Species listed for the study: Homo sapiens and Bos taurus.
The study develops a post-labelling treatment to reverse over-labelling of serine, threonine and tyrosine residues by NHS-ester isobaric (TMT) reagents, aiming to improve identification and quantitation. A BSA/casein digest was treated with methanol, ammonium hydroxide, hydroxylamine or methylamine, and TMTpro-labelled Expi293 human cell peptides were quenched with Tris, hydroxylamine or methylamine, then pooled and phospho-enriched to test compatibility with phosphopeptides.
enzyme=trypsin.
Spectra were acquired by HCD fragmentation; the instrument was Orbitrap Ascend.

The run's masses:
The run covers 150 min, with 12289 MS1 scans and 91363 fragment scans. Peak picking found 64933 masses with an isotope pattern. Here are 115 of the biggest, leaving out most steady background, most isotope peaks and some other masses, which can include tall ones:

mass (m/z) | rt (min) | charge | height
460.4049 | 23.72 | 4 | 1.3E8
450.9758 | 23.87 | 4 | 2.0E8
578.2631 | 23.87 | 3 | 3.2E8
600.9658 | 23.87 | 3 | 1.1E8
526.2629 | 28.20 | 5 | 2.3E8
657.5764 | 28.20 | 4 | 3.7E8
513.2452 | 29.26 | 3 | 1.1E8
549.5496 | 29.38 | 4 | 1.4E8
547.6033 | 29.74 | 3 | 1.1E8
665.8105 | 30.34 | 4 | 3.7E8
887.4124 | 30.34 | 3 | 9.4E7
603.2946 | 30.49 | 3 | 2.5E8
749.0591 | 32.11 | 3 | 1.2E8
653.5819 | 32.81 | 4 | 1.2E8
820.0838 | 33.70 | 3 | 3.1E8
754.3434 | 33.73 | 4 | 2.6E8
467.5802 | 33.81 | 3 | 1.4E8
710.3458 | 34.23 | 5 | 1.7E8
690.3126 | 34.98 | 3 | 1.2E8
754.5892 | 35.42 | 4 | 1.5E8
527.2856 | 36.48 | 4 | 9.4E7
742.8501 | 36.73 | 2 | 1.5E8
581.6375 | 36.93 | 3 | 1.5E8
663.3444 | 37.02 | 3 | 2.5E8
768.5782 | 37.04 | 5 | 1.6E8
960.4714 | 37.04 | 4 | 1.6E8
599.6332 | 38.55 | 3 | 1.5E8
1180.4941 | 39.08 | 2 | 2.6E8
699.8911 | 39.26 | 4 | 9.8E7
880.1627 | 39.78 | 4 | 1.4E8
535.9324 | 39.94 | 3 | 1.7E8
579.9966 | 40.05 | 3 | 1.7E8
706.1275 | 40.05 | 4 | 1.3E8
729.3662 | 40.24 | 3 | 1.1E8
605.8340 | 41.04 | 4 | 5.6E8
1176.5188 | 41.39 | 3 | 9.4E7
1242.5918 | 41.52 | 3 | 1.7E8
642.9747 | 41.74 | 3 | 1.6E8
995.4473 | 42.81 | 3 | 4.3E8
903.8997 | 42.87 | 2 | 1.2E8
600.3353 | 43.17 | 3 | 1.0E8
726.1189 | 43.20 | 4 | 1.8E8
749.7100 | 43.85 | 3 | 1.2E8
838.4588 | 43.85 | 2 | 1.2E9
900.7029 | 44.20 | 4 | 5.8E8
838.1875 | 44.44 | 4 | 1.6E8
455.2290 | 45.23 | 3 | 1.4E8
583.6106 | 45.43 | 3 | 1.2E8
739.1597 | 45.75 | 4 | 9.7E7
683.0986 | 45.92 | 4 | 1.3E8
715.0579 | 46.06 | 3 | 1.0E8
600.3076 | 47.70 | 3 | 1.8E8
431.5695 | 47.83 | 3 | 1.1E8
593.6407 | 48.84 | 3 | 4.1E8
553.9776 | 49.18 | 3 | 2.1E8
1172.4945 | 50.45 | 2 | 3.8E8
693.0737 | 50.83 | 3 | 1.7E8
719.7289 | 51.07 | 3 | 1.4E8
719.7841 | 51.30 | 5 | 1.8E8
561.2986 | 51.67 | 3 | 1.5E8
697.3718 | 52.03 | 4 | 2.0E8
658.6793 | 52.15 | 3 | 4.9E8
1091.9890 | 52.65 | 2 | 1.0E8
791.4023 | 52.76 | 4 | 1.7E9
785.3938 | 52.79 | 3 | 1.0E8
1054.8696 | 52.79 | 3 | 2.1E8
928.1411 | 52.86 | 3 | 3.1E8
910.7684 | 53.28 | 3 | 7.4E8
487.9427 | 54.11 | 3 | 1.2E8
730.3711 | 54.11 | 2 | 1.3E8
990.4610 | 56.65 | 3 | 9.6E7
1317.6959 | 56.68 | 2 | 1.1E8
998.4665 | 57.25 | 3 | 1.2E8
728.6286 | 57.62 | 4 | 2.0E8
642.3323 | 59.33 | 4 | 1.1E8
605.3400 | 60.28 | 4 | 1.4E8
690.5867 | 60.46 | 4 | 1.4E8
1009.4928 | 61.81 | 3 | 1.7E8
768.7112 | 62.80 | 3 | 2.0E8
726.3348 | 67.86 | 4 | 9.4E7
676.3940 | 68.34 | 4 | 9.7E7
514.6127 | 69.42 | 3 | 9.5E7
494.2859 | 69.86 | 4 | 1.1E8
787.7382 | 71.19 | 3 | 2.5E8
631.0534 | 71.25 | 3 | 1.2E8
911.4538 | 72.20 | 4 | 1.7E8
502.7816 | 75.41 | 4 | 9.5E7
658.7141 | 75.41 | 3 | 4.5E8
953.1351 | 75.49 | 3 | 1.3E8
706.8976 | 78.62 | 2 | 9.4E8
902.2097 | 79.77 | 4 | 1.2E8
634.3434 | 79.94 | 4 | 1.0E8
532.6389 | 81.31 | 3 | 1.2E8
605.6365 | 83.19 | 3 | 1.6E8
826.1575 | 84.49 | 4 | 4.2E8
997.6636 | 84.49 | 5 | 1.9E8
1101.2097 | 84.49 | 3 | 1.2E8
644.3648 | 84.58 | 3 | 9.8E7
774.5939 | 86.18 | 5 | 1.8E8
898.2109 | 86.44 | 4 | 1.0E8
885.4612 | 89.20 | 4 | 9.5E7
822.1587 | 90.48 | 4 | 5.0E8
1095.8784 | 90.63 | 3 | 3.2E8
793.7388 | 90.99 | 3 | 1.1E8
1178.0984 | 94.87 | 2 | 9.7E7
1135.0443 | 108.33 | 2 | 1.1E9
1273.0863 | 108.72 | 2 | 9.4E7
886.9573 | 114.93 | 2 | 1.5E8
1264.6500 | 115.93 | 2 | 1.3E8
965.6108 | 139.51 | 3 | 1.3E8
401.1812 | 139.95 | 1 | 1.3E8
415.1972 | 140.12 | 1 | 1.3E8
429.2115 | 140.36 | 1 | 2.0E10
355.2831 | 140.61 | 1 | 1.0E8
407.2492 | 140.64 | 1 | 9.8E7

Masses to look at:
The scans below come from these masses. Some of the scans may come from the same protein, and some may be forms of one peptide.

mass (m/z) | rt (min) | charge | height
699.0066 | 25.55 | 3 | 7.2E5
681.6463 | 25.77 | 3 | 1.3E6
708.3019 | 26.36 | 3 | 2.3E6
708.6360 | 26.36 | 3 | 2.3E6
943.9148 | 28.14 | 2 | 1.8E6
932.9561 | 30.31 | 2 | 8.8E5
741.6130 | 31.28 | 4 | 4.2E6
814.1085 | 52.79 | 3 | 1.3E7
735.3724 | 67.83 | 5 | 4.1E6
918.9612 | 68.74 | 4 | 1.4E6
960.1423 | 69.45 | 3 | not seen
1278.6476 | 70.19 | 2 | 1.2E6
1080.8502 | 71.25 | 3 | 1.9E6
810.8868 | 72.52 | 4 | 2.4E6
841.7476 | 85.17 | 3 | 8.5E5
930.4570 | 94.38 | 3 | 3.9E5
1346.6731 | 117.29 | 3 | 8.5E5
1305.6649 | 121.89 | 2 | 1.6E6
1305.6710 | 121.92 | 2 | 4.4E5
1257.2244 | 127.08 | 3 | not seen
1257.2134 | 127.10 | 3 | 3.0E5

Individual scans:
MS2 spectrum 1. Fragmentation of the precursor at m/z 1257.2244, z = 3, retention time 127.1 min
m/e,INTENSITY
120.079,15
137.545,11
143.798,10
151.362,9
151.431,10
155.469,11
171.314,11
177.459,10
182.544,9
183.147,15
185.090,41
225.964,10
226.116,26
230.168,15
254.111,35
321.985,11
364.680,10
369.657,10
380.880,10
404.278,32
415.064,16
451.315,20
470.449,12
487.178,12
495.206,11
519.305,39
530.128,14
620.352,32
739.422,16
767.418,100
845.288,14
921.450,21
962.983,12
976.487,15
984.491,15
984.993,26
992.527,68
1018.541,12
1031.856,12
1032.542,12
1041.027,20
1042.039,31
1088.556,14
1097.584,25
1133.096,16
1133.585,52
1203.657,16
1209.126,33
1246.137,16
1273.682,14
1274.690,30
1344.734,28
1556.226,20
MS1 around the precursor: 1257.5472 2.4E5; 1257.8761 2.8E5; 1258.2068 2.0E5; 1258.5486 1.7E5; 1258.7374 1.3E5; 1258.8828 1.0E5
Peak annotations: 120.079: F immonium, 185.090: y2-98, 226.116: int. PQ, 404.278: b1, 415.064: int. SC[+57.0215]S[+79.9663], 487.178: int. PEME, 519.305: b2, 530.128: y4, 620.352: b3, 739.422: a4, 767.418: b4, 984.491: b15^2, 984.993: b15^2 isotope, 992.527: b6, 1041.027: b16^2, 1097.584: b17^2, 1133.096: b18^2, 1246.137: b20^2, 1344.734: b10
Proposed sequence: [+304.2071]-VDTFPQPLAAPQC[+57.0215]HTLLAPEMEDNEMSC[+57.0215]S[+79.9663]P [0.85]; else [+304.2071]-VDTFPQPLAAPQC[+57.0215]HTLLAPEMEDNEMS[+79.9663]C[+57.0215]SP [0.05]
Localization is not certain.

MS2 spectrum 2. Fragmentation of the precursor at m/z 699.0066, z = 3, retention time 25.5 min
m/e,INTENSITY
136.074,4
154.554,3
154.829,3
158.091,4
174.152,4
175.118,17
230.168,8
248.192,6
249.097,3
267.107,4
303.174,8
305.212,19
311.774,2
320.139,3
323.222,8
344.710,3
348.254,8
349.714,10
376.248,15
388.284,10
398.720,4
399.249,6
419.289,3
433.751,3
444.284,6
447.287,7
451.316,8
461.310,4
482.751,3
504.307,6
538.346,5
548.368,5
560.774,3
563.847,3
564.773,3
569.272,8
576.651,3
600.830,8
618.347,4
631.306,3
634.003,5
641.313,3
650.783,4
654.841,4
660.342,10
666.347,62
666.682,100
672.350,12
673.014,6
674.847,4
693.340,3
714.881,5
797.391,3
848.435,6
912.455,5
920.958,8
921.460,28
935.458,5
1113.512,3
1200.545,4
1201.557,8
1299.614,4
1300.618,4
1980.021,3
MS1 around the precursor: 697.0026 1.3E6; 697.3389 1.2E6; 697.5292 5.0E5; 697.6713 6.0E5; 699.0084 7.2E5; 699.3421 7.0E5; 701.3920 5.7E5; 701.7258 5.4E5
Peak annotations: 158.091: y1-17, 175.118: y1, 303.174: y2, 305.212: tag ion, 349.714: b4-98^2, 399.249: b5-98^2, 461.310: b1, 569.272: y4, 600.830: b10-98^2, 666.347: p-98^3, 666.682: p-98^3 isotope, 714.881: b12-98^2, 1113.512: y10, 1200.545: y11, 1299.614: y12, 1300.618: y12 isotope
Proposed sequence: [+304.2071]-RPAS[+79.9663]VSSSAAVEHEQR [0.99]

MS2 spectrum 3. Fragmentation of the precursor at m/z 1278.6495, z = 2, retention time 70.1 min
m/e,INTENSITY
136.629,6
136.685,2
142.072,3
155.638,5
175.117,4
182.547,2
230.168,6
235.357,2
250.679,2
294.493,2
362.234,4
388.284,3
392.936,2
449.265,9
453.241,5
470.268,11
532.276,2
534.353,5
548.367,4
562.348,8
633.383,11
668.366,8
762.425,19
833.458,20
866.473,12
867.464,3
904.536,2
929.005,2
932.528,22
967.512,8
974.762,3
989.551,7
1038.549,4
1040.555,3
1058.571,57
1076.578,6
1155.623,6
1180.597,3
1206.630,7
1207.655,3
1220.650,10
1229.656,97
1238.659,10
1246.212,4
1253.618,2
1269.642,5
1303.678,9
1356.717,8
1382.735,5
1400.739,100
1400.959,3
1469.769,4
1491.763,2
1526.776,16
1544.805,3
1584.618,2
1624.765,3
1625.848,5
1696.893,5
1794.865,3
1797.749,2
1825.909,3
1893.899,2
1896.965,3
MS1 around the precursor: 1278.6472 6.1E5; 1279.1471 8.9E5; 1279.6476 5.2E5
Peak annotations: 175.117: y1, 362.234: b1, 449.265: b2, 453.241: y4-17, 470.268: y4, 534.353: a3, 562.348: b3, 633.383: b4, 668.366: y6, 762.425: b5, 833.458: b6, 866.473: y8, 904.536: a7, 932.528: b7, 967.512: y9, 989.551: b8, 1038.549: y10, 1058.571: b9-98, 1155.623: b10-98, 1206.630: y12, 1229.656: p-98^2, 1269.642: p-18^2, 1303.678: y13, 1382.735: y14-18, 1400.739: y14, 1469.769: y15-98, 1526.776: y16-98, 1624.765: y16, 1625.848: y17-98, 1696.893: y18-98, 1794.865: y18, 1825.909: y19-98, 1896.965: y20-98
Proposed sequence: [+304.2071]-GSLAEAVGS[+79.9663]PPPAATPTPTPPTR [0.99]

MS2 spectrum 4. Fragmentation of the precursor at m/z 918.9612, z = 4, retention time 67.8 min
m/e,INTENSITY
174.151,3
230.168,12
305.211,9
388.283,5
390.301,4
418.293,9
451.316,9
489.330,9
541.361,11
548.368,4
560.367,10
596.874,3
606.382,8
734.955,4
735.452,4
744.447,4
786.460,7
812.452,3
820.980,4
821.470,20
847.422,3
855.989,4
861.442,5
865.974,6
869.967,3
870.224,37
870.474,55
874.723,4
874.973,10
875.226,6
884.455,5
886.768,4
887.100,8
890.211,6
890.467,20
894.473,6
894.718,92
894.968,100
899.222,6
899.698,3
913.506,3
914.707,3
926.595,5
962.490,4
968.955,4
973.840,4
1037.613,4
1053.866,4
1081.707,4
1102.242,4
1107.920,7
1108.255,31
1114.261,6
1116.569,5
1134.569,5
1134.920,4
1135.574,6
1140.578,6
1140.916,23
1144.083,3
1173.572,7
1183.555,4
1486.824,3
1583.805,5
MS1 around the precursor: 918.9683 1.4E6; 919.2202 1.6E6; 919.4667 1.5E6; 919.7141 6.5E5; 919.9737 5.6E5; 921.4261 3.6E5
Peak annotations: 305.211: tag ion, 390.301: a1, 418.293: b1, 451.316: y1, 489.330: b2, 541.361: y4^2, 560.367: b3, 596.874: y5-18^2, 734.955: b8^2, 735.452: b8^2 isotope, 786.460: b5, 812.452: b10-17^2, 820.980: b10^2, 884.455: y10-98^2, 894.473: p-98^4, 914.707: p-17^4, 1081.707: y4
Proposed sequence: [+304.2071]-IAAPELHK[+304.2071]GDS[+79.9663]DS[+79.9663]EEDEPTK[+304.2071]K[+304.2071] [0.85]

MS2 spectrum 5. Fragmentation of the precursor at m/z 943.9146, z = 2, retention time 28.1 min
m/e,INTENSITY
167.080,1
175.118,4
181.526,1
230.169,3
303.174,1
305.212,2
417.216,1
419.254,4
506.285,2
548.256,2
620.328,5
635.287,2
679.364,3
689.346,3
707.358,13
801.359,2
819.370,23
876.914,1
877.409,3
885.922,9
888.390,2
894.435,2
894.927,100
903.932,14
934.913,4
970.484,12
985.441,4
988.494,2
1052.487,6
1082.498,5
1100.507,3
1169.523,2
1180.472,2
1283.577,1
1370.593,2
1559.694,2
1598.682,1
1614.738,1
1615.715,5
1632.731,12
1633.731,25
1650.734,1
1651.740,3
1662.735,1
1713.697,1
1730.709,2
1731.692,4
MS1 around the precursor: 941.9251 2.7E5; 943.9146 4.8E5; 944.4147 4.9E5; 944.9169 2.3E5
Peak annotations: 175.118: y1, 303.174: y2, 305.212: tag ion, 417.216: y3, 419.254: b1, 506.285: b2, 548.256: y4, 620.328: b3, 635.287: y5, 679.364: a4, 689.346: b4-18, 707.358: b4, 801.359: y7-18, 819.370: y7, 888.390: y8-98, 894.927: p-98^2, 934.913: p-18^2, 970.484: b7-98, 985.441: y9-98, 1082.498: y10-98, 1169.523: y11-98, 1180.472: y10, 1283.577: y12-98, 1370.593: y13-98, 1614.738: b13-98
Proposed sequence: [+304.2071]-NSNSPPS[+79.9663]PSSMNQR [0.95]; else [+304.2071]-NSNSPPSPS[+79.9663]SMNQR [0.05]
Localization is not certain.

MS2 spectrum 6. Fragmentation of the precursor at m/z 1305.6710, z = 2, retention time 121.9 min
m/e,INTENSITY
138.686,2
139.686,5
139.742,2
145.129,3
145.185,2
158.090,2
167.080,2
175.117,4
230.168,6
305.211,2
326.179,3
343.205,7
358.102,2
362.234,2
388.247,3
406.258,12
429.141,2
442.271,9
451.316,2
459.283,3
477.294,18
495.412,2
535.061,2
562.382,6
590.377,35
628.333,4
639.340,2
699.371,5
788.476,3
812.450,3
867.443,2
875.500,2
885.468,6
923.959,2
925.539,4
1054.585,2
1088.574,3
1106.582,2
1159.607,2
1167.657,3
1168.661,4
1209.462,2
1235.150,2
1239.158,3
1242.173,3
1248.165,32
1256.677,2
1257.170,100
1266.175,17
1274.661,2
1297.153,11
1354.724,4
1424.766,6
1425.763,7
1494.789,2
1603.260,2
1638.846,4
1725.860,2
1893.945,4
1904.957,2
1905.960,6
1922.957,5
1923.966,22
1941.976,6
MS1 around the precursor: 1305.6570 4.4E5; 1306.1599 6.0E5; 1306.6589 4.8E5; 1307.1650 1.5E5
Peak annotations: 158.090: y1-17, 175.117: y1, 305.211: tag ion, 326.179: y3-17, 343.205: y3, 406.258: b1, 442.271: y4, 459.283: b2-18, 477.294: b2, 562.382: a3, 590.377: b3, 628.333: y6, 699.371: y7, 788.476: b5, 812.450: y8, 875.500: b6, 925.539: y9, 1054.585: y10, 1088.574: b9-98, 1159.607: b10-98, 1167.657: y11, 1256.677: p-98^2, 1297.153: p-17^2, 1424.766: y14, 1425.763: y14 isotope, 1893.945: b16-18, 1922.957: y20-98
Proposed sequence: [+304.2071]-TALPTSGS[+79.9663]SAGELELLAGEVPAR [0.45]; else [+304.2071]-TALPTSGSS[+79.9663]AGELELLAGEVPAR [0.45]; else [+304.2071]-TALPTS[+79.9663]GSSAGELELLAGEVPAR [0.05]
Localization is not certain.

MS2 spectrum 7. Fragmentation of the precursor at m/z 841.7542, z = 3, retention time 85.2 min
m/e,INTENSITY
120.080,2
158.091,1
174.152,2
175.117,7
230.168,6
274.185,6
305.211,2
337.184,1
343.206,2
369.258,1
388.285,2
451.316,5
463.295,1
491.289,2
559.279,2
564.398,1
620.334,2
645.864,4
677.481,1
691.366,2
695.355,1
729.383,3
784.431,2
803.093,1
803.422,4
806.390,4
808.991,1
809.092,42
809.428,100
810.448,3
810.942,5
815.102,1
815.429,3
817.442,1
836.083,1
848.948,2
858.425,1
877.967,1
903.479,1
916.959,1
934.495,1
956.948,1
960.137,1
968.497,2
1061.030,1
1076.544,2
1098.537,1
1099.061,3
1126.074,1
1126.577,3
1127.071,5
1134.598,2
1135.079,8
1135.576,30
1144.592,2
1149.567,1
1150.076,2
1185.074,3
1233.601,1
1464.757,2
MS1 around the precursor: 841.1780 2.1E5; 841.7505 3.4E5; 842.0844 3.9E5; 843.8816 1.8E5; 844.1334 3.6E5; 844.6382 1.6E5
Peak annotations: 158.091: y1-17, 175.117: y1, 274.185: y2, 305.211: tag ion, 343.206: y3-98, 463.295: a1, 491.289: b1, 559.279: y5-98, 620.334: b2, 645.864: y9-98^2, 691.366: b3, 729.383: y7-98, 784.431: b8^2, 806.390: b4, 809.092: p-98^3, 809.428: p-98^3 isotope, 810.448: y12-98^2, 836.083: p-17^3, 848.948: b9^2, 858.425: y8-98, 903.479: y14-98^2, 916.959: y13^2, 968.497: b12-18^2, 1076.544: b14-98^2, 1126.074: b15-98^2
Proposed sequence: [+304.2071]-WEADTLDK[+304.2071]EGLSES[+79.9663]VR [0.80]; else [+304.2071]-WEADTLDK[+304.2071]EGLS[+79.9663]ESVR [0.20]
Localization is not certain.

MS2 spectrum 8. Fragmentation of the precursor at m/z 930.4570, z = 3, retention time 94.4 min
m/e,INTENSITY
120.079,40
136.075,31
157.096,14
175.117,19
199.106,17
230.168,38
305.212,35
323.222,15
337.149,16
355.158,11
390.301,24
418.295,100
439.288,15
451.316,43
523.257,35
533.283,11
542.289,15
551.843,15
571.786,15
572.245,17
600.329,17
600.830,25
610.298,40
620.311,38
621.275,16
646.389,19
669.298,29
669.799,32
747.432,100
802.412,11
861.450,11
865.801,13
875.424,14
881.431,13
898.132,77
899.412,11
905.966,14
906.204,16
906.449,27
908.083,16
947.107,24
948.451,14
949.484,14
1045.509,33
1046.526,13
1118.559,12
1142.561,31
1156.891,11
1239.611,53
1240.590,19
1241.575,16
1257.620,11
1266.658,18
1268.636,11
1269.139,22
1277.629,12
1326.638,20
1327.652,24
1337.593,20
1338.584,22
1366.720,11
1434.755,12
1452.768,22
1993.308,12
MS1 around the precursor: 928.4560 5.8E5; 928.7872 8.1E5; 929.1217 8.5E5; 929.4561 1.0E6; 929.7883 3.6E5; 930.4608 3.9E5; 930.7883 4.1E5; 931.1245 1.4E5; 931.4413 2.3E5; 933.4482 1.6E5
Peak annotations: 120.079: F immonium, 175.117: y1, 199.106: int. TP, 305.212: tag ion, 390.301: a1, 418.295: b1, 523.257: y10-98^2, 571.786: y11-98^2, 572.245: y10^2, 610.298: y5, 620.311: y12-98^2, 646.389: b3, 669.298: y12^2, 669.799: y12^2 isotope, 747.432: b4, 948.451: y9-98, 1045.509: y10-98, 1142.561: y11-98, 1239.611: y12-98, 1266.658: b9, 1326.638: y13-98, 1327.652: y13-98 isotope, 1337.593: y12, 1434.755: b11-18, 1452.768: b11
Proposed sequence: [+304.2071]-IPMTPTSSFVSPPPPTAS[+79.9663]PHSNR [0.95]

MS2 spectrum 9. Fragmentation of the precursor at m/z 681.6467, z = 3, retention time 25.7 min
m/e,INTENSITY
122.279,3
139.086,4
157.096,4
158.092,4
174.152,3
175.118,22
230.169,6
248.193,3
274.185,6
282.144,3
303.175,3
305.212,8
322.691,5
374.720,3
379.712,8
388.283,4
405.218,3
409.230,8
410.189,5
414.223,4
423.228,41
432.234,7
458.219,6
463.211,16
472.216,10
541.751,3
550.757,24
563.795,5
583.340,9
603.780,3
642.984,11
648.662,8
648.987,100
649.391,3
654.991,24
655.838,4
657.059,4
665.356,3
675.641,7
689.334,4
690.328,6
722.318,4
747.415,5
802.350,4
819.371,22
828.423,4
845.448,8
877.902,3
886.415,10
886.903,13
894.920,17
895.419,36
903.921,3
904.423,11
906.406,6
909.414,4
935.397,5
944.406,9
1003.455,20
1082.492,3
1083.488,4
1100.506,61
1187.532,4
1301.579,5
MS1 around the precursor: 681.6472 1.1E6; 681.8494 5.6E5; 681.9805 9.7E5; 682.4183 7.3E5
Relative to scan 5, the neutral mass is about 156.10 Da heavier. Shared peaks include scan 5's y1, y2 and y7.
Peak annotations: 158.092: y1-17, 175.118: y1, 282.144: int. SPP, 303.175: y2, 305.212: tag ion, 322.691: b3-98^2, 379.712: b4-98^2, 410.189: y7^2, 423.228: b5-98^2, 463.211: b5-18^2, 472.216: b5^2, 541.751: y10-18^2, 550.757: y10^2, 563.795: b8-98^2, 603.780: b8-18^2, 648.987: p-98^3, 655.838: b10-98^2, 675.641: p-18^3, 722.318: y6, 802.350: y7-17, 819.371: y7, 845.448: b5-98, 906.406: y8, 1003.455: y9, 1082.492: y10-18, 1083.488: y10-17, 1100.506: y10, 1187.532: y11, 1301.579: y12
Proposed sequence: [+304.2071]-RNS[+79.9663]NSPPSPSSMNQR [0.98]

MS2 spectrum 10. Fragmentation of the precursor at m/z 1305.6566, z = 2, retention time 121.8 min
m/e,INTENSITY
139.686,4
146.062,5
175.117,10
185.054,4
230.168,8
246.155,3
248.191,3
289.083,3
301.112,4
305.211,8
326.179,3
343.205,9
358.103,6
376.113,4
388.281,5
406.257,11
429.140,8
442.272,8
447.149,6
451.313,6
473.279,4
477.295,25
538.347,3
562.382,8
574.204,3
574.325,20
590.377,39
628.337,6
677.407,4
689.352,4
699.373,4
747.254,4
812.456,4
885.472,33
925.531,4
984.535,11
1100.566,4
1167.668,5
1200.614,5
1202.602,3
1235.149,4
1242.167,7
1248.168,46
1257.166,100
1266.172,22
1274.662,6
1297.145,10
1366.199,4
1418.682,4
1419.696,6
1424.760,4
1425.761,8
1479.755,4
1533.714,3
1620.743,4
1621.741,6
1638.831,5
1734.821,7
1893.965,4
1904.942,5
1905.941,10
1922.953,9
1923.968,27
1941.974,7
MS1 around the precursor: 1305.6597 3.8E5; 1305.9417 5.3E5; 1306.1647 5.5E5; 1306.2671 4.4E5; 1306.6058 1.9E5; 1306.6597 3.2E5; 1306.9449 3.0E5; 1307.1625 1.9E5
Peak annotations: 175.117: y1, 246.155: y2, 305.211: tag ion, 326.179: y3-17, 343.205: y3, 406.257: b1, 442.272: y4, 477.295: b2, 562.382: a3, 590.377: b3, 628.337: y6, 699.373: y7, 812.456: y8, 925.531: y9, 1167.668: y11, 1297.145: p-17^2, 1424.760: y14, 1638.831: y17-17, 1922.953: y20-98
Proposed sequence: [+304.2071]-TALPTS[+79.9663]GSSAGELELLAGEVPAR [0.25]; else [+304.2071]-TALPAS[+79.9663]GSSTGELELLAGEVPAR [0.20]; else [+304.2071]-TALPTSGS[+79.9663]SAGELELLAGEVPAR [0.20]; else [+304.2071]-TALPT[+79.9663]SGSSAGELELLAGEVPAR [0.15]

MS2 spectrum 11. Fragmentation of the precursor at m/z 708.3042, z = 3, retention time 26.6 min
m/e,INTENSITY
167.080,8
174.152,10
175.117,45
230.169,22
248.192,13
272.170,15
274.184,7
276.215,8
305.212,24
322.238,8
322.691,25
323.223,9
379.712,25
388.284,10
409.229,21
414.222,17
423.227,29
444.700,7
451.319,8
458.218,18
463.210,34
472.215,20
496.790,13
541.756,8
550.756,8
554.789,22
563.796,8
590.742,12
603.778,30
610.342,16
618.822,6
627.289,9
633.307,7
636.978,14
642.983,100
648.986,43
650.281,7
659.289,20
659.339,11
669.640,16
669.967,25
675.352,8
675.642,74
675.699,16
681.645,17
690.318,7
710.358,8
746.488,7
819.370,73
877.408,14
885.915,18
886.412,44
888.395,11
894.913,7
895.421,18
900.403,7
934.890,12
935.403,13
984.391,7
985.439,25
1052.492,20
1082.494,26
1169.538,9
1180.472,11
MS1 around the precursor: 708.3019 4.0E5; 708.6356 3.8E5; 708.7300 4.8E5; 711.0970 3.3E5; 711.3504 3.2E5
Relative to scan 9, the neutral mass is about 79.97 Da heavier. Recurring here: that scan's b5^2, y1 and y7. Shifted by that mass, divided by the ion's charge: that scan's y10 to 1180.472, y10^2 to 590.742.
Peak annotations: 175.117: y1, 305.212: tag ion, 322.691: b3-98^2, 379.712: b4-98^2, 423.227: b5-98^2, 444.700: y8-98^2, 463.210: b5-18^2, 472.215: b5^2, 541.756: y10-98^2, 590.742: y10^2, 603.778: b8-98^2, 675.642: p-98^3, 819.370: y7, 888.395: y8-98, 985.439: y9-98, 1082.494: y10-98, 1169.538: y11-98, 1180.472: y10
Proposed sequence: [+304.2071]-RNS[+79.9663]NSPPS[+79.9663]PSSMNQR [0.90]; else [+304.2071]-RNSNS[+79.9663]PPS[+79.9663]PSSMNQR [0.05]
Localization is not certain.

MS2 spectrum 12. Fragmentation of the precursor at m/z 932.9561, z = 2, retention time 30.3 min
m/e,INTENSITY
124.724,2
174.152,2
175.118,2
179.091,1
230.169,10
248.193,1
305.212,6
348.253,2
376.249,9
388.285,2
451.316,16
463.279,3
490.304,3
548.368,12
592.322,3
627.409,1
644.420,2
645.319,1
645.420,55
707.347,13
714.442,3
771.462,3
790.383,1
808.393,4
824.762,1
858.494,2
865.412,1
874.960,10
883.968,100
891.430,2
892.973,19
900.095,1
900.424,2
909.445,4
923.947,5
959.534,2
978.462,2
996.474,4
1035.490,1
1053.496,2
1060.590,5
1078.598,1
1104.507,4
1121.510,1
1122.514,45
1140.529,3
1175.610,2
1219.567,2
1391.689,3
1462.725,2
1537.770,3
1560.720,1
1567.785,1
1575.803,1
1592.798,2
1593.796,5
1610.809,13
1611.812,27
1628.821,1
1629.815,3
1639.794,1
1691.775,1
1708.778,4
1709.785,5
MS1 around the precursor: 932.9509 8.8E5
Peak annotations: 305.212: tag ion, 348.253: a1, 376.249: b1, 451.316: y1, 463.279: b2, 548.368: y2, 592.322: b3, 627.409: y3-18, 645.420: y3, 707.347: b4, 714.442: y4-98, 771.462: y5-98, 790.383: b5-18, 808.393: b5, 858.494: y6-98, 883.968: p-98^2, 891.430: b6-18, 909.445: b6, 923.947: p-18^2, 959.534: y7-98, 978.462: b7-18, 996.474: b7, 1035.490: b8-18, 1053.496: b8, 1060.590: y8-98, 1122.514: b9-98, 1175.610: y9-98, 1219.567: b10-98, 1391.689: y11-98
Proposed sequence: [+304.2071]-ASEDTTSGS[+79.9663]PPK[+304.2071] [0.99]

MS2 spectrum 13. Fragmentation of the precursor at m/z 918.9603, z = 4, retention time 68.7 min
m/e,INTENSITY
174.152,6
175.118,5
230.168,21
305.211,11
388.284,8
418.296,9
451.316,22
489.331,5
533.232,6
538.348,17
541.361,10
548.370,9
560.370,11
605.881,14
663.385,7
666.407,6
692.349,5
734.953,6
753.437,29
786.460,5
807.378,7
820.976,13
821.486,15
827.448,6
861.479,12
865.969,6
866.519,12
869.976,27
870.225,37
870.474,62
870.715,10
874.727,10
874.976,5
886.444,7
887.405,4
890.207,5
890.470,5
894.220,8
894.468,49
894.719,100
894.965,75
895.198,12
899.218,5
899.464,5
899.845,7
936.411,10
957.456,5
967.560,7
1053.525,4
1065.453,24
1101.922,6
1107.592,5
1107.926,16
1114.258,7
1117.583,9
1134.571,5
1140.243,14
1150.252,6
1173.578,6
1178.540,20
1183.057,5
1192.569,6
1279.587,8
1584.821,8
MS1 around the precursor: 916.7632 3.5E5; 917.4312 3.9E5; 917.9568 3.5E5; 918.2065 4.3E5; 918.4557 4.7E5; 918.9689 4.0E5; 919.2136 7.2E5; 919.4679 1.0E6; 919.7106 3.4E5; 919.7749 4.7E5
The same precursor as scan 4. Recurring here: scan 4's b1, b2, b3, b5, b8^2, b10^2, y1 and y4^2.
Peak annotations: 305.211: tag ion, 418.296: b1, 451.316: y1, 489.331: b2, 541.361: y4^2, 560.370: b3, 605.881: y5^2, 734.953: b8^2, 786.460: b5, 820.976: b10^2, 894.468: p-98^4, 894.719: p-98^4 isotope, 894.965: p-98^4 2nd isotope, 1065.453: y12-18^2, 1183.057: b16-98^2
Proposed sequence: [+304.2071]-IAAPELHK[+304.2071]GDS[+79.9663]DS[+79.9663]EEDEPTK[+304.2071]K[+304.2071] [0.90]

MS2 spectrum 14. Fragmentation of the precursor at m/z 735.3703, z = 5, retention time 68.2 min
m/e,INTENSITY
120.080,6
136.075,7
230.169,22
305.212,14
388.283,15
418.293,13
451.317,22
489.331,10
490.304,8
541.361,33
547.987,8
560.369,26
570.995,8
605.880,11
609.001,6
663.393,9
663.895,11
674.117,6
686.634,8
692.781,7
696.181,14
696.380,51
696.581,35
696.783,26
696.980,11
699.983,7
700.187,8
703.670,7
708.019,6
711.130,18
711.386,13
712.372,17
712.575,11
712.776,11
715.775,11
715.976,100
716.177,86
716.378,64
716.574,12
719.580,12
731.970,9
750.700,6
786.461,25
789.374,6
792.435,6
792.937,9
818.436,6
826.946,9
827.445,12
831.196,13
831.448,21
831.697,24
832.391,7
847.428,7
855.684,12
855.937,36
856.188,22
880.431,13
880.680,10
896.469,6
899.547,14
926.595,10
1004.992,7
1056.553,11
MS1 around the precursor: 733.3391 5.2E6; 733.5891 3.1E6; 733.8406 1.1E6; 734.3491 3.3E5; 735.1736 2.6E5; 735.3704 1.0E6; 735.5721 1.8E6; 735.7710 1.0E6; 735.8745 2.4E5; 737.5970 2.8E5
The same neutral mass as scan 4, at another charge and at about the same time. Shared peaks include scan 4's b1, b2, b3, b5, y1 and y4^2.
Peak annotations: 305.212: tag ion, 418.293: b1, 451.317: y1, 489.331: b2, 490.304: b8^3, 541.361: y4^2, 560.369: b3, 605.880: y5^2, 663.393: y6^2, 663.895: y6^2 isotope, 715.775: p-98^5, 731.970: p-17^5, 786.461: b5, 792.435: y8^2, 792.937: y8^2 isotope, 826.946: y9-98^2, 827.445: y9-98^2 isotope, 899.547: b6
Proposed sequence: [+304.2071]-IAAPELHK[+304.2071]GDS[+79.9663]DS[+79.9663]EEDEPTK[+304.2071]K[+304.2071] [0.99]

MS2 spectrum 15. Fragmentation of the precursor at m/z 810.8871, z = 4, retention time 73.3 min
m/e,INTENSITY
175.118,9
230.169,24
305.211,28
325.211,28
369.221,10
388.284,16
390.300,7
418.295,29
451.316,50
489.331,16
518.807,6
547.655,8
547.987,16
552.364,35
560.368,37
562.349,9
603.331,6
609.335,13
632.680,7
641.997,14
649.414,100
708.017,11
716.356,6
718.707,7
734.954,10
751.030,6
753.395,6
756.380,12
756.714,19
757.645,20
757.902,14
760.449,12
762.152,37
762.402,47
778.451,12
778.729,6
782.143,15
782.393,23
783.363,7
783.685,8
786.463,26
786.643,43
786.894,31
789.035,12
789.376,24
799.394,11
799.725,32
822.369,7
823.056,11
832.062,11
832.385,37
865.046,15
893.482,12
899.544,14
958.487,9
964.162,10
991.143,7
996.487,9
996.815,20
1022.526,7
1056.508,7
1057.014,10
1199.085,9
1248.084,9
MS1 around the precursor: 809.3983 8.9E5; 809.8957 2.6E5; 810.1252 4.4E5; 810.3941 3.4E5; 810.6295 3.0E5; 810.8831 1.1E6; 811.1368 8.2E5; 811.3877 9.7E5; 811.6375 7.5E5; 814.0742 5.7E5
Relative to scan 13, the neutral mass is about 432.29 Da lighter. The peaks in common include scan 13's b1, b2, b3, b5, b8^2 and y1. Moved by the same mass, divided by the ion's charge: scan 13's y4^2 to 325.211 (y3^2 here).
Peak annotations: 305.211: tag ion, 325.211: y3^2, 390.300: a1, 418.295: b1, 451.316: y1, 489.331: b2, 518.807: b7^2, 547.655: b10^3, 552.364: y2, 560.368: b3, 649.414: y3, 734.954: b8^2, 760.449: y4-18, 778.451: y4, 783.363: b15^3, 786.463: b5, 893.482: y5, 899.544: b6, 1022.526: y6
Proposed sequence: [+304.2071]-IAAPELHK[+304.2071]GDS[+79.9663]DS[+79.9663]EEDEPTK[+304.2071] [0.99]

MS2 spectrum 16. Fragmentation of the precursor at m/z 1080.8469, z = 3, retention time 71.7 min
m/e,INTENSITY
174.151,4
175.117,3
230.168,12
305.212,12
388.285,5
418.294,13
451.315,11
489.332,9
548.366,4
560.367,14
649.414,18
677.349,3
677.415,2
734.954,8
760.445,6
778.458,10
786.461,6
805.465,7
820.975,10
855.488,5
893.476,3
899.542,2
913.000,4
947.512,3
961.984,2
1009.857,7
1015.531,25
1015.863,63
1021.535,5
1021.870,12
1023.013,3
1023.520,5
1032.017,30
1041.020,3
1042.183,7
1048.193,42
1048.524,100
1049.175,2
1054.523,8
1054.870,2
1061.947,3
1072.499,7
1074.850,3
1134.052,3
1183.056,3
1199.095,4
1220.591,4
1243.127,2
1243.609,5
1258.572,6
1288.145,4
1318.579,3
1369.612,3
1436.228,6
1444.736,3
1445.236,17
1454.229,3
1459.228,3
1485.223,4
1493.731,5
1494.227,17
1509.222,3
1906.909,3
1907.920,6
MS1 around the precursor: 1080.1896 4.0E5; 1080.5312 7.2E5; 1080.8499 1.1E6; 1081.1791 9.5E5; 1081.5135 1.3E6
Same neutral mass as scan 15, at another charge, but 2 min earlier. Shared peaks include scan 15's b3, b5, b6, b8^2, y1, y3, y4 and y5.
Peak annotations: 305.212: tag ion, 418.294: b1, 451.315: y1, 489.332: b2, 560.367: b3, 649.414: y3, 734.954: b8^2, 760.445: y4-18, 778.458: y4, 786.461: b5, 820.975: b10^2, 855.488: b11-98^2, 893.476: y5, 899.542: b6, 913.000: b12-98^2, 961.984: b12^2, 1048.193: p-98^3, 1048.524: p-98^3 isotope, 1074.850: p-18^3, 1183.056: b16-98^2, 1220.591: y8-98
Proposed sequence: [+304.2071]-IAAPELHK[+304.2071]GDS[+79.9663]DS[+79.9663]EEDEPTK[+304.2071] [0.98]

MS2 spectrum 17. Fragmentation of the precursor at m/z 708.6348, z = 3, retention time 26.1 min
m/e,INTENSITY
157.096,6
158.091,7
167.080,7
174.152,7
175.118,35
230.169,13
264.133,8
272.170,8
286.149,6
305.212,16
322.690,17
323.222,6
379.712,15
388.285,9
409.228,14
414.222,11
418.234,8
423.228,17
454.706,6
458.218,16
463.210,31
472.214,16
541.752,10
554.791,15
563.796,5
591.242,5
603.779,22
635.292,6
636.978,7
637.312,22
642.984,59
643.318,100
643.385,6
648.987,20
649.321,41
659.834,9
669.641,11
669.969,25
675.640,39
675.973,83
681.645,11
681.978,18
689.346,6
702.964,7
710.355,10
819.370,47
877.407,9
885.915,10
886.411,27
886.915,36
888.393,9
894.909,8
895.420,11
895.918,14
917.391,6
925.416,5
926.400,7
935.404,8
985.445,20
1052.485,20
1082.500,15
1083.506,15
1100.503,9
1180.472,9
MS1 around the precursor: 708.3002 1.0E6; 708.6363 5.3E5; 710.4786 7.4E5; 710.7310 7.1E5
Peak annotations: 158.091: y1-17, 175.118: y1, 286.149: y2-17, 305.212: tag ion, 322.690: b3-98^2, 379.712: b4-98^2, 423.228: b5-98^2, 463.210: b5-18^2, 472.214: b5^2, 541.752: y10-98^2, 603.779: b8-98^2, 635.292: y5, 675.640: p-98^3, 675.973: p-98^3 isotope, 819.370: y7, 888.393: y8-98, 925.416: b5-18, 926.400: b5-17, 985.445: y9-98, 1082.500: y10-98, 1083.506: y10-98 isotope, 1180.472: y10
Proposed sequence: [+304.2071]-RNS[+79.9663]NSPPS[+79.9663]PSSMNQR at M+1 [0.80]; else [+304.2071]-RNSNS[+79.9663]PPS[+79.9663]PSSMNQR at M+1 [0.10]
Localization is not certain.

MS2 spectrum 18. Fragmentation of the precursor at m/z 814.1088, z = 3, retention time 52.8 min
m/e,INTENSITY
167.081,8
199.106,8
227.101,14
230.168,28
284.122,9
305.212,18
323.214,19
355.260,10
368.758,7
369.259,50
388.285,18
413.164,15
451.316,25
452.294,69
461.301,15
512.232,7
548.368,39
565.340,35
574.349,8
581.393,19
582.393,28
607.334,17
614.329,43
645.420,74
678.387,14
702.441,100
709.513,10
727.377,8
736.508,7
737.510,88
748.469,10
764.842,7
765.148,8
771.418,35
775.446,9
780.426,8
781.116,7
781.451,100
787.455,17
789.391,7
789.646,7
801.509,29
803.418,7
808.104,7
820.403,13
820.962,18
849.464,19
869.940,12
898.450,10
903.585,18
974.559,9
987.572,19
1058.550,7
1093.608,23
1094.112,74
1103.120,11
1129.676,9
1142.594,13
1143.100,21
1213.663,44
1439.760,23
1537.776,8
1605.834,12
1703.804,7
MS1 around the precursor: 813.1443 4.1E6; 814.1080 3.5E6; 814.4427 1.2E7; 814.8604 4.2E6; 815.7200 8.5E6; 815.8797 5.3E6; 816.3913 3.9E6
Peak annotations: 199.106: int. PE-28, 227.101: int. PE, 284.122: int. PEG, 305.212: tag ion, 323.214: y3^2, 369.259: b1^2, 413.164: int. EPEG, 451.316: y1, 452.294: b3-98^2, 512.232: int. PEGEV, 548.368: y2, 565.340: b5-98^2, 607.334: y9^2, 614.329: b5^2, 645.420: y3, 678.387: b7-98^2, 702.441: y4, 709.513: a1, 727.377: b7^2, 737.510: b1, 771.418: b9-98^2, 781.451: p-98^3, 801.509: y5, 803.418: y13-98^2, 808.104: p-18^3, 820.403: b9^2, 849.464: b11-98^2, 869.940: b10^2, 898.450: b11^2, 903.585: b3-98, 987.572: y7, 1129.676: b5-98, 1213.663: y9, 1439.760: y11, 1605.834: y13-98, 1703.804: y13
Proposed sequence: [+304.2071]-K[+304.2071]PS[+79.9663]PEPEGEVGPPK[+304.2071] [0.99]

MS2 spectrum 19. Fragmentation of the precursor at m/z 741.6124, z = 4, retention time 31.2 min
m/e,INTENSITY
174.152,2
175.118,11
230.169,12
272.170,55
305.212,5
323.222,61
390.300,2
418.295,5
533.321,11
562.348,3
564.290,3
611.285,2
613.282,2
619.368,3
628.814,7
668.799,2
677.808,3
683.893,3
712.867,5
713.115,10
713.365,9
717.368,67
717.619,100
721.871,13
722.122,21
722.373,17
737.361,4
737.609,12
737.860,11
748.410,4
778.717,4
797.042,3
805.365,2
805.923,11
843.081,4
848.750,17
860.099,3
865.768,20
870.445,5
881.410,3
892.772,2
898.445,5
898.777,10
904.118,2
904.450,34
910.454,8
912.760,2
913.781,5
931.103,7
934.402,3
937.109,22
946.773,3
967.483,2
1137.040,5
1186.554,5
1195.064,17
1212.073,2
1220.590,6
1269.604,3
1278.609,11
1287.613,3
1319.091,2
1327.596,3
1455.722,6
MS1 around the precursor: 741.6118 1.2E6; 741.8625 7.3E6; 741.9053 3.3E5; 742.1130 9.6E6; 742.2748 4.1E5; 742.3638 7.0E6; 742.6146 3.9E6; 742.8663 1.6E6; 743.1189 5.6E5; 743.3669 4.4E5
Peak annotations: no ion series assigned
Proposed sequence: no peptide assigned

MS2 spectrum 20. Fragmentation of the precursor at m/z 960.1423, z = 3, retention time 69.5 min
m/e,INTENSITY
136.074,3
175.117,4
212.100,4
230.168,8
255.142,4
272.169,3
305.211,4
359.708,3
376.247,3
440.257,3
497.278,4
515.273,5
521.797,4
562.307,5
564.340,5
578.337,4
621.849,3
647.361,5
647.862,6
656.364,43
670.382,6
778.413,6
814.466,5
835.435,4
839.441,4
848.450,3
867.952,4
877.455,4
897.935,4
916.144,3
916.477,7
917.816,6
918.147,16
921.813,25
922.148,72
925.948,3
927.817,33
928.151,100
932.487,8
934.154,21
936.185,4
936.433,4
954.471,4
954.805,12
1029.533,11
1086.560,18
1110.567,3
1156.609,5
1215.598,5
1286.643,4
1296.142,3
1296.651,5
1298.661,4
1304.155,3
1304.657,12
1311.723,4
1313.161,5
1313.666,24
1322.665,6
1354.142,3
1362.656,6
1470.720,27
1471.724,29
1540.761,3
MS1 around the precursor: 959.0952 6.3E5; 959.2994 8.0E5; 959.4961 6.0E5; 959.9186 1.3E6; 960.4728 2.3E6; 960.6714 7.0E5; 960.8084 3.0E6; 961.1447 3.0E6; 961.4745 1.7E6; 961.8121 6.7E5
Peak annotations: 175.117: y1, 255.142: y2-17, 272.169: y2, 305.211: tag ion, 376.247: b1, 497.278: y4, 954.471: p-17^3, 954.805: p-17^3 isotope, 1471.724: y15
Proposed sequence: [+304.2071]-ARAPSTAAS[+79.9663]LPPAPGDPGAPQSQPPR [0.30]; else [+304.2071]-ARAPS[+79.9663]TAASLPPAPGDPGAPQSQPPR [0.10]; else [+304.2071]-ARAPSTAASLPPAPGDPGAPQS[+79.9663]QPPR [0.10]; else [+304.2071]-ARAPST[+79.9663]AASLPPAPGDPGAPQSQPPR [0.10]
Localization is not certain.

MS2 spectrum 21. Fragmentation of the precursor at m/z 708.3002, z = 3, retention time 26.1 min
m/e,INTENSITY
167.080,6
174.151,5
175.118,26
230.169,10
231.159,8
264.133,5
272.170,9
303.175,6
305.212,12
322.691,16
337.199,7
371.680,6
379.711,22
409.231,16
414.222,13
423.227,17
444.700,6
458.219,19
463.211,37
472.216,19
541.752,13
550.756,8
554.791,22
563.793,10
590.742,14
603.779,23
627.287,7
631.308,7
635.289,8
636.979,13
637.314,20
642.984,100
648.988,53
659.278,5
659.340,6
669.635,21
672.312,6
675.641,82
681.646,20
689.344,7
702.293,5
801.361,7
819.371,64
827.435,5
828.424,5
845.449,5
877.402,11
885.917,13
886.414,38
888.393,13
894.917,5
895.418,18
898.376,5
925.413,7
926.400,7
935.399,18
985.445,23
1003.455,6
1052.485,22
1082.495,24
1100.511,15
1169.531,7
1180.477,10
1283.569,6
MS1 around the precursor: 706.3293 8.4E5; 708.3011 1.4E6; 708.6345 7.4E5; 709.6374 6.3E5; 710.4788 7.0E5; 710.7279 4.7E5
The same precursor as scan 11 and at about the same time. Shared peaks include scan 11's b5^2, y1, y7, y10 and y10^2.
Peak annotations: 175.118: y1, 231.159: b1^2, 303.175: y2, 305.212: tag ion, 322.691: b3-98^2, 371.680: b3^2, 379.711: b4-98^2, 423.227: b5-98^2, 444.700: y8-98^2, 463.211: b5-18^2, 472.216: b5^2, 541.752: y10-98^2, 590.742: y10^2, 603.779: b8-98^2, 635.289: y5, 675.641: p-98^3, 702.293: p-18^3, 801.361: y7-18, 819.371: y7, 845.449: b5-98, 888.393: y8-98, 925.413: b5-18, 926.400: b5-17, 985.445: y9-98, 1082.495: y10-98, 1169.531: y11-98, 1180.477: y10, 1283.569: y12-98
Proposed sequence: [+304.2071]-RNS[+79.9663]NSPPS[+79.9663]PSSMNQR [0.99]

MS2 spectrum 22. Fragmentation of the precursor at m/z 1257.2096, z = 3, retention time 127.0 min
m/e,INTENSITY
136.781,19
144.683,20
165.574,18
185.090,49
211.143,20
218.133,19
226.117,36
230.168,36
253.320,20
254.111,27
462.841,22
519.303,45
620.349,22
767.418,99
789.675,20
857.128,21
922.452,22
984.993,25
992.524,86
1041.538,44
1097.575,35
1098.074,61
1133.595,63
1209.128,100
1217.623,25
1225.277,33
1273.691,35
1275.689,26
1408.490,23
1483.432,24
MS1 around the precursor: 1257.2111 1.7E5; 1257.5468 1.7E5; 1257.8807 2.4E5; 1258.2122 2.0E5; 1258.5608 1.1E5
Same precursor as scan 1 and at about the same time. Shared peaks include that scan's b2, b3, b4, b6 and b17^2.
Peak annotations: 185.090: y2-98, 519.303: b2, 620.349: b3, 767.418: b4, 992.524: b6, 1097.575: b17^2, 1098.074: b17^2 isotope, 1273.691: b9
Proposed sequence: [+304.2071]-VDTFPQPLAAPQC[+57.0215]HTLLAPEMEDNEMSC[+57.0215]S[+79.9663]P [0.55]; else [+304.2071]-VDTFPQPLAAPQC[+57.0215]HTLLAPEMEDNEMS[+79.9663]C[+57.0215]SP [0.05]
Localization is not certain.

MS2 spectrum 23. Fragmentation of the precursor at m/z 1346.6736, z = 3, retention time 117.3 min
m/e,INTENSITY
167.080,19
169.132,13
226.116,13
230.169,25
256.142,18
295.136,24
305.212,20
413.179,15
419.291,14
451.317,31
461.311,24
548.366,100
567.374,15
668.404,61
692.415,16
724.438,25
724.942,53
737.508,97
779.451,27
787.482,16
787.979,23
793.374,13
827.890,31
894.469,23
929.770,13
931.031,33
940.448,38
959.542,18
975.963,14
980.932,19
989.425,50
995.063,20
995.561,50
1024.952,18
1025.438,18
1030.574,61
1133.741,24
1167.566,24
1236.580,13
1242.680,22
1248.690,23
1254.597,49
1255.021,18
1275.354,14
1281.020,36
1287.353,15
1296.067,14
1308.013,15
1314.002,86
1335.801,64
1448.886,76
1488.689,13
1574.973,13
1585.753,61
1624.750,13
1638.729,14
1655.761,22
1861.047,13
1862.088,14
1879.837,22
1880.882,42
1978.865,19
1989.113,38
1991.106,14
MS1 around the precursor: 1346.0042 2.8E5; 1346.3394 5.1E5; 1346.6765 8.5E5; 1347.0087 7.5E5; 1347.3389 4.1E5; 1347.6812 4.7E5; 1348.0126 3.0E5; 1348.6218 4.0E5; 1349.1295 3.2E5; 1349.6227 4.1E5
Peak annotations: no ion series assigned
Proposed sequence: no confident match

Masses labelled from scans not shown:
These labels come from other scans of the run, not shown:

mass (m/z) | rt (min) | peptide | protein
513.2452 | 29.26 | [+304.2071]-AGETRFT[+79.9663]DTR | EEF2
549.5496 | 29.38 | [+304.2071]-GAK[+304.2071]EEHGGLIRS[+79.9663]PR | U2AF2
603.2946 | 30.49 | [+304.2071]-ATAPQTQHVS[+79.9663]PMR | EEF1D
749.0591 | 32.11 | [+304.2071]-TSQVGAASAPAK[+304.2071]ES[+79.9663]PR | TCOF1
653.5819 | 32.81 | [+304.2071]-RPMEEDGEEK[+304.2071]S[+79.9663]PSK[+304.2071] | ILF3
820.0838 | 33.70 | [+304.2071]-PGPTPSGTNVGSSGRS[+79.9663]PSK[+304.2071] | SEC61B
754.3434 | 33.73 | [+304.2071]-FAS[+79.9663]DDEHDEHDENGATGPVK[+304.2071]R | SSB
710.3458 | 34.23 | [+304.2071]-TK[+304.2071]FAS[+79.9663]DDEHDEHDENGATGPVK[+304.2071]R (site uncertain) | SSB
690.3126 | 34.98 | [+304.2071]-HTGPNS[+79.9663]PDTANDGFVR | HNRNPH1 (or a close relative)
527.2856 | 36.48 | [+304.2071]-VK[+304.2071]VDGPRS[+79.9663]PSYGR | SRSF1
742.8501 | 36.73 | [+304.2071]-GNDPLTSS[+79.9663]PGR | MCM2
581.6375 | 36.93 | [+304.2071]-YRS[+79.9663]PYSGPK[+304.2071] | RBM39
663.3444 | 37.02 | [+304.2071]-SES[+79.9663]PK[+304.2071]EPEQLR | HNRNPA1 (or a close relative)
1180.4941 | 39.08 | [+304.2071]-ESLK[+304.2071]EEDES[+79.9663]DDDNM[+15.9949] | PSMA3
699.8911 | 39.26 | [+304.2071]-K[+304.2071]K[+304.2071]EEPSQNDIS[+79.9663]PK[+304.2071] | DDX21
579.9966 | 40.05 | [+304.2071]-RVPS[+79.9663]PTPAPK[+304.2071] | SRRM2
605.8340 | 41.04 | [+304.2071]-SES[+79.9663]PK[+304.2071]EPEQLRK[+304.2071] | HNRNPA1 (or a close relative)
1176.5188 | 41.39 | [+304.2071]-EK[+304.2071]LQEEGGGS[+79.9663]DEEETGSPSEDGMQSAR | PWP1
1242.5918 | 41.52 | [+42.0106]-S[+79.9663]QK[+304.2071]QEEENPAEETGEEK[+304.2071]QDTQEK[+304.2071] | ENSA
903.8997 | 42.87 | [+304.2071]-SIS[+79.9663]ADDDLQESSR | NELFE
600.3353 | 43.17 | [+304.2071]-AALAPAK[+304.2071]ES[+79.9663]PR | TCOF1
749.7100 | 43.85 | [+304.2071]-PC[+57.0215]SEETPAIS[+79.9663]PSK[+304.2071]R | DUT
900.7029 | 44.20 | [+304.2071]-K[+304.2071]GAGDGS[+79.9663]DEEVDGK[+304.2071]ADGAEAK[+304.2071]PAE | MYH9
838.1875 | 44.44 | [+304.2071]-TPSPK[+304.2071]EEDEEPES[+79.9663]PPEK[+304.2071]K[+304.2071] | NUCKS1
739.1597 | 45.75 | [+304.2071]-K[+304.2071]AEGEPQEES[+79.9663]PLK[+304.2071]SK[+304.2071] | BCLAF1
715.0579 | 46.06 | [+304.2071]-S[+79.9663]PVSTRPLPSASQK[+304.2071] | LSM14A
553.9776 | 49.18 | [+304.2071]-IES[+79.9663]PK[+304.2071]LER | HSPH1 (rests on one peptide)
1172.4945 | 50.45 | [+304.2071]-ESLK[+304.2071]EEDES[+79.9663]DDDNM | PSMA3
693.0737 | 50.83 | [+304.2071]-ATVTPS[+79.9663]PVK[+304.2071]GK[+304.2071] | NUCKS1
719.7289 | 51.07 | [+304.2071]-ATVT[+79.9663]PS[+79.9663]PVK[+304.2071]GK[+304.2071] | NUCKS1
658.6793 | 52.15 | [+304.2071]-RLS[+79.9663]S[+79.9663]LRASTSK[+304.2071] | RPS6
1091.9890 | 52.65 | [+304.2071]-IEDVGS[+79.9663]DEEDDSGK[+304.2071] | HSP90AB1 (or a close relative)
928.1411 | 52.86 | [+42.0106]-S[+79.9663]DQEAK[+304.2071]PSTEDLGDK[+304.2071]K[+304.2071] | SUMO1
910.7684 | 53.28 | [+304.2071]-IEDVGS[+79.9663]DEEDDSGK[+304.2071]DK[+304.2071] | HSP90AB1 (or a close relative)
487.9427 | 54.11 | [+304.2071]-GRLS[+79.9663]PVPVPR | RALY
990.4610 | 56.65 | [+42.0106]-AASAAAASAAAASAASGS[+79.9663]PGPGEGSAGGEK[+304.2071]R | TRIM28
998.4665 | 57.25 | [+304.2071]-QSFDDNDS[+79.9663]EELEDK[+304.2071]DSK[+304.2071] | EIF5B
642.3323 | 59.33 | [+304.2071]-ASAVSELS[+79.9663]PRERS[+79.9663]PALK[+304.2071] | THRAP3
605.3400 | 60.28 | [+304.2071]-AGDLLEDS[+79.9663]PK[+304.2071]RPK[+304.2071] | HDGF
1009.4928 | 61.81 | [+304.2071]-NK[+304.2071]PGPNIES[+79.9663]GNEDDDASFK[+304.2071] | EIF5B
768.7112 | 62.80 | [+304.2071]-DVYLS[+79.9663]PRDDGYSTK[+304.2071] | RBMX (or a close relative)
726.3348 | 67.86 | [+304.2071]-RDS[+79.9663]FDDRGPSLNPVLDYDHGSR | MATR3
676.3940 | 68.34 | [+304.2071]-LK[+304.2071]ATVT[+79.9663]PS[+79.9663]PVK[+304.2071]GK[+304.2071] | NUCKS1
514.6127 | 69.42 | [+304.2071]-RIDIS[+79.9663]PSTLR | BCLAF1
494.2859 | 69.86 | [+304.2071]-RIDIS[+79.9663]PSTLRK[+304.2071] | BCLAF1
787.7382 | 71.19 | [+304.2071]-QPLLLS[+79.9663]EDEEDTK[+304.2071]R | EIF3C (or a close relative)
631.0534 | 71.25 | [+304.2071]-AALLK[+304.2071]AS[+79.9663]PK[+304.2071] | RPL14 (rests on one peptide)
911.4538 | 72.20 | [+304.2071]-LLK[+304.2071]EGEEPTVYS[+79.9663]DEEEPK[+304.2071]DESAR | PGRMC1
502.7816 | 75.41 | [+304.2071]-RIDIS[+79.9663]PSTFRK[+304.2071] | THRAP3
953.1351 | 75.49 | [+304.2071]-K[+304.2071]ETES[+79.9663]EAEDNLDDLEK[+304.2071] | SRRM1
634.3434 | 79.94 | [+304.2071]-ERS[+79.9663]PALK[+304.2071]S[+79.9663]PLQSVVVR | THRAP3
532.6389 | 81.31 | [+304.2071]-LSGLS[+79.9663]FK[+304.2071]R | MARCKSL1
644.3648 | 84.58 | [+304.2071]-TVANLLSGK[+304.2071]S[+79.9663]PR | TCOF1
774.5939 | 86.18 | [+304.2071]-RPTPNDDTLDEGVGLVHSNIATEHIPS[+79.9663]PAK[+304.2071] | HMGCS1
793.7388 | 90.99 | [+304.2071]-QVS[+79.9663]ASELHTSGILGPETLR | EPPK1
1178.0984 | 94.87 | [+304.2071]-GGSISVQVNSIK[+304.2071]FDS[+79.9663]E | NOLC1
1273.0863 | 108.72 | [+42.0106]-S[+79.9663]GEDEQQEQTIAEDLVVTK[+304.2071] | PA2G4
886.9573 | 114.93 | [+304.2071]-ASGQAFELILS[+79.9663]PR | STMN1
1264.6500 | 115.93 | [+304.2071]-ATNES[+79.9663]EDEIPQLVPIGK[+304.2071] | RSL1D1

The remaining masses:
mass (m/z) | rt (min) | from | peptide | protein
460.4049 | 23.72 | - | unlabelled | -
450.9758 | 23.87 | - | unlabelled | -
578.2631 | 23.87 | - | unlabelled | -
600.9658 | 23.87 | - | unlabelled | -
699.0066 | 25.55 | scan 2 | [+304.2071]-RPAS[+79.9663]VSSSAAVEHEQR | IRF2BP2
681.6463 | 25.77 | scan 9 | [+304.2071]-RNS[+79.9663]NSPPSPSSMNQR | IRF2BP2
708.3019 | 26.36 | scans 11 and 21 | [+304.2071]-RNS[+79.9663]NSPPS[+79.9663]PSSMNQR | IRF2BP2
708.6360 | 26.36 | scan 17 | [+304.2071]-RNS[+79.9663]NSPPS[+79.9663]PSSMNQR at M+1 (site uncertain) | IRF2BP2
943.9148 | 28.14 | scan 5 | [+304.2071]-NSNSPPS[+79.9663]PSSMNQR (site uncertain) | IRF2BP2
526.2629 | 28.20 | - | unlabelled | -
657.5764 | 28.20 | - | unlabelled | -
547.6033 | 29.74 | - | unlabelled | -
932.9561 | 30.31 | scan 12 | [+304.2071]-ASEDTTSGS[+79.9663]PPK[+304.2071] | API5
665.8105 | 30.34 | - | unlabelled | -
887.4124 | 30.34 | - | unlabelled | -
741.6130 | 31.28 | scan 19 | unlabelled | -
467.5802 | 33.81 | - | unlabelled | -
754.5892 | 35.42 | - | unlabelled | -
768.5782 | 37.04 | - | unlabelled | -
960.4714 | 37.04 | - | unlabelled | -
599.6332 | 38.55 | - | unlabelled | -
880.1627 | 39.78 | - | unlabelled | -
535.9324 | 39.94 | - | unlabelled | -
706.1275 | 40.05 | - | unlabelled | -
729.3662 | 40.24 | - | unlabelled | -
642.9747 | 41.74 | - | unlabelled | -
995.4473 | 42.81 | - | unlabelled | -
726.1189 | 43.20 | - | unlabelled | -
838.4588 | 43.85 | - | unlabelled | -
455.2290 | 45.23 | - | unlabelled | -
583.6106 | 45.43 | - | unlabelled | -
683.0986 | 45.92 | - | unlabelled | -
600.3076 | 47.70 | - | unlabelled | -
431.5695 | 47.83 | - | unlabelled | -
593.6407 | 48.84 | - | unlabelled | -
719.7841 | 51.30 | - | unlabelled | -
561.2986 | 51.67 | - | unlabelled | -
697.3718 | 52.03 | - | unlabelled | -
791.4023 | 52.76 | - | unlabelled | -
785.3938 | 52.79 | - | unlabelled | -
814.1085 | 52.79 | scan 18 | [+304.2071]-K[+304.2071]PS[+79.9663]PEPEGEVGPPK[+304.2071] | IRF2BP2
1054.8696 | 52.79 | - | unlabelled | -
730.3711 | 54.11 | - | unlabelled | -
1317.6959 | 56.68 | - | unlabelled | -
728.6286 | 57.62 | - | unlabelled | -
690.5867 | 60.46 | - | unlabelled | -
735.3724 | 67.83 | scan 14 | [+304.2071]-IAAPELHK[+304.2071]GDS[+79.9663]DS[+79.9663]EEDEPTK[+304.2071]K[+304.2071] | PRCC
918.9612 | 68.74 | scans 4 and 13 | [+304.2071]-IAAPELHK[+304.2071]GDS[+79.9663]DS[+79.9663]EEDEPTK[+304.2071]K[+304.2071] | PRCC
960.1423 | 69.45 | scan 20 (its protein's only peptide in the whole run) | [+304.2071]-ARAPSTAAS[+79.9663]LPPAPGDPGAPQSQPPR (only a guess) | ARHGAP23, if the peptide is right (rests on one peptide)
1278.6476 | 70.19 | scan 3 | [+304.2071]-GSLAEAVGS[+79.9663]PPPAATPTPTPPTR | EPN1
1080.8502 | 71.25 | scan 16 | [+304.2071]-IAAPELHK[+304.2071]GDS[+79.9663]DS[+79.9663]EEDEPTK[+304.2071] | PRCC
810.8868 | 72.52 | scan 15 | [+304.2071]-IAAPELHK[+304.2071]GDS[+79.9663]DS[+79.9663]EEDEPTK[+304.2071] | PRCC
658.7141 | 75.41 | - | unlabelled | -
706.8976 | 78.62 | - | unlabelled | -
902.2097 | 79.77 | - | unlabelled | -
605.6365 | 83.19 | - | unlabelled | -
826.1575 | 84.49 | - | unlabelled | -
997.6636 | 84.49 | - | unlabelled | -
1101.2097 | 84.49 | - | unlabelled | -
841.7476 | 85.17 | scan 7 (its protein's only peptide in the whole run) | [+304.2071]-WEADTLDK[+304.2071]EGLSES[+79.9663]VR (site uncertain) | ULK3 (rests on one peptide)
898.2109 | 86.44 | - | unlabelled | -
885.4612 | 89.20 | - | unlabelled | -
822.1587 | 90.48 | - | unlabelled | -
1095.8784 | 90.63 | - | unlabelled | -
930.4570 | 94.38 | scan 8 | [+304.2071]-IPMTPTSSFVSPPPPTAS[+79.9663]PHSNR | IRF2BP2
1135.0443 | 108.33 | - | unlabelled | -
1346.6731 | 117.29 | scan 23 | unlabelled | -
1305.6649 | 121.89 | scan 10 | [+304.2071]-TALPTS[+79.9663]GSSAGELELLAGEVPAR (only a guess) | EPN1, if the peptide is right
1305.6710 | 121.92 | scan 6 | [+304.2071]-TALPTSGS[+79.9663]SAGELELLAGEVPAR (site uncertain) | EPN1
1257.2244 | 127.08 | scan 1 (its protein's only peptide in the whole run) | [+304.2071]-VDTFPQPLAAPQC[+57.0215]HTLLAPEMEDNEMSC[+57.0215]S[+79.9663]P (site uncertain) | FTSJ1 (rests on one peptide)
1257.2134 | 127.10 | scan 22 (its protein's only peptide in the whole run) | [+304.2071]-VDTFPQPLAAPQC[+57.0215]HTLLAPEMEDNEMSC[+57.0215]S[+79.9663]P (uncertain) | FTSJ1, if the peptide is right (rests on one peptide)
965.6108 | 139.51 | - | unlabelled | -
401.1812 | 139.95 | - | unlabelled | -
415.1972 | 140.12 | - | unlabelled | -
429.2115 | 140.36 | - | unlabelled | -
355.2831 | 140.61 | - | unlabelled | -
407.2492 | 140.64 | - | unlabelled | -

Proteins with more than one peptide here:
- Scans 2, 5, 8, 9, 11, 17, 18 and 21: 5 peptides of Interferon regulatory factor 2-binding protein 2 (IRF2BP2, Q7Z5L9). These scans cover residues 237-252, 358-371, 389-411 and 453-467 of its 587 residues.
- Scans 3 and 6: 2 peptides of Epsin-1 (EPN1, Q9Y6I3). These scans cover residues 412-434 and 446-468 of its 576 residues. Scan 10 may belong here too.
- Scans 4, 13, 14, 15 and 16: 2 peptides of Proline-rich protein PRCC (PRCC, Q92733). These scans cover residues 147-167 of its 491 residues.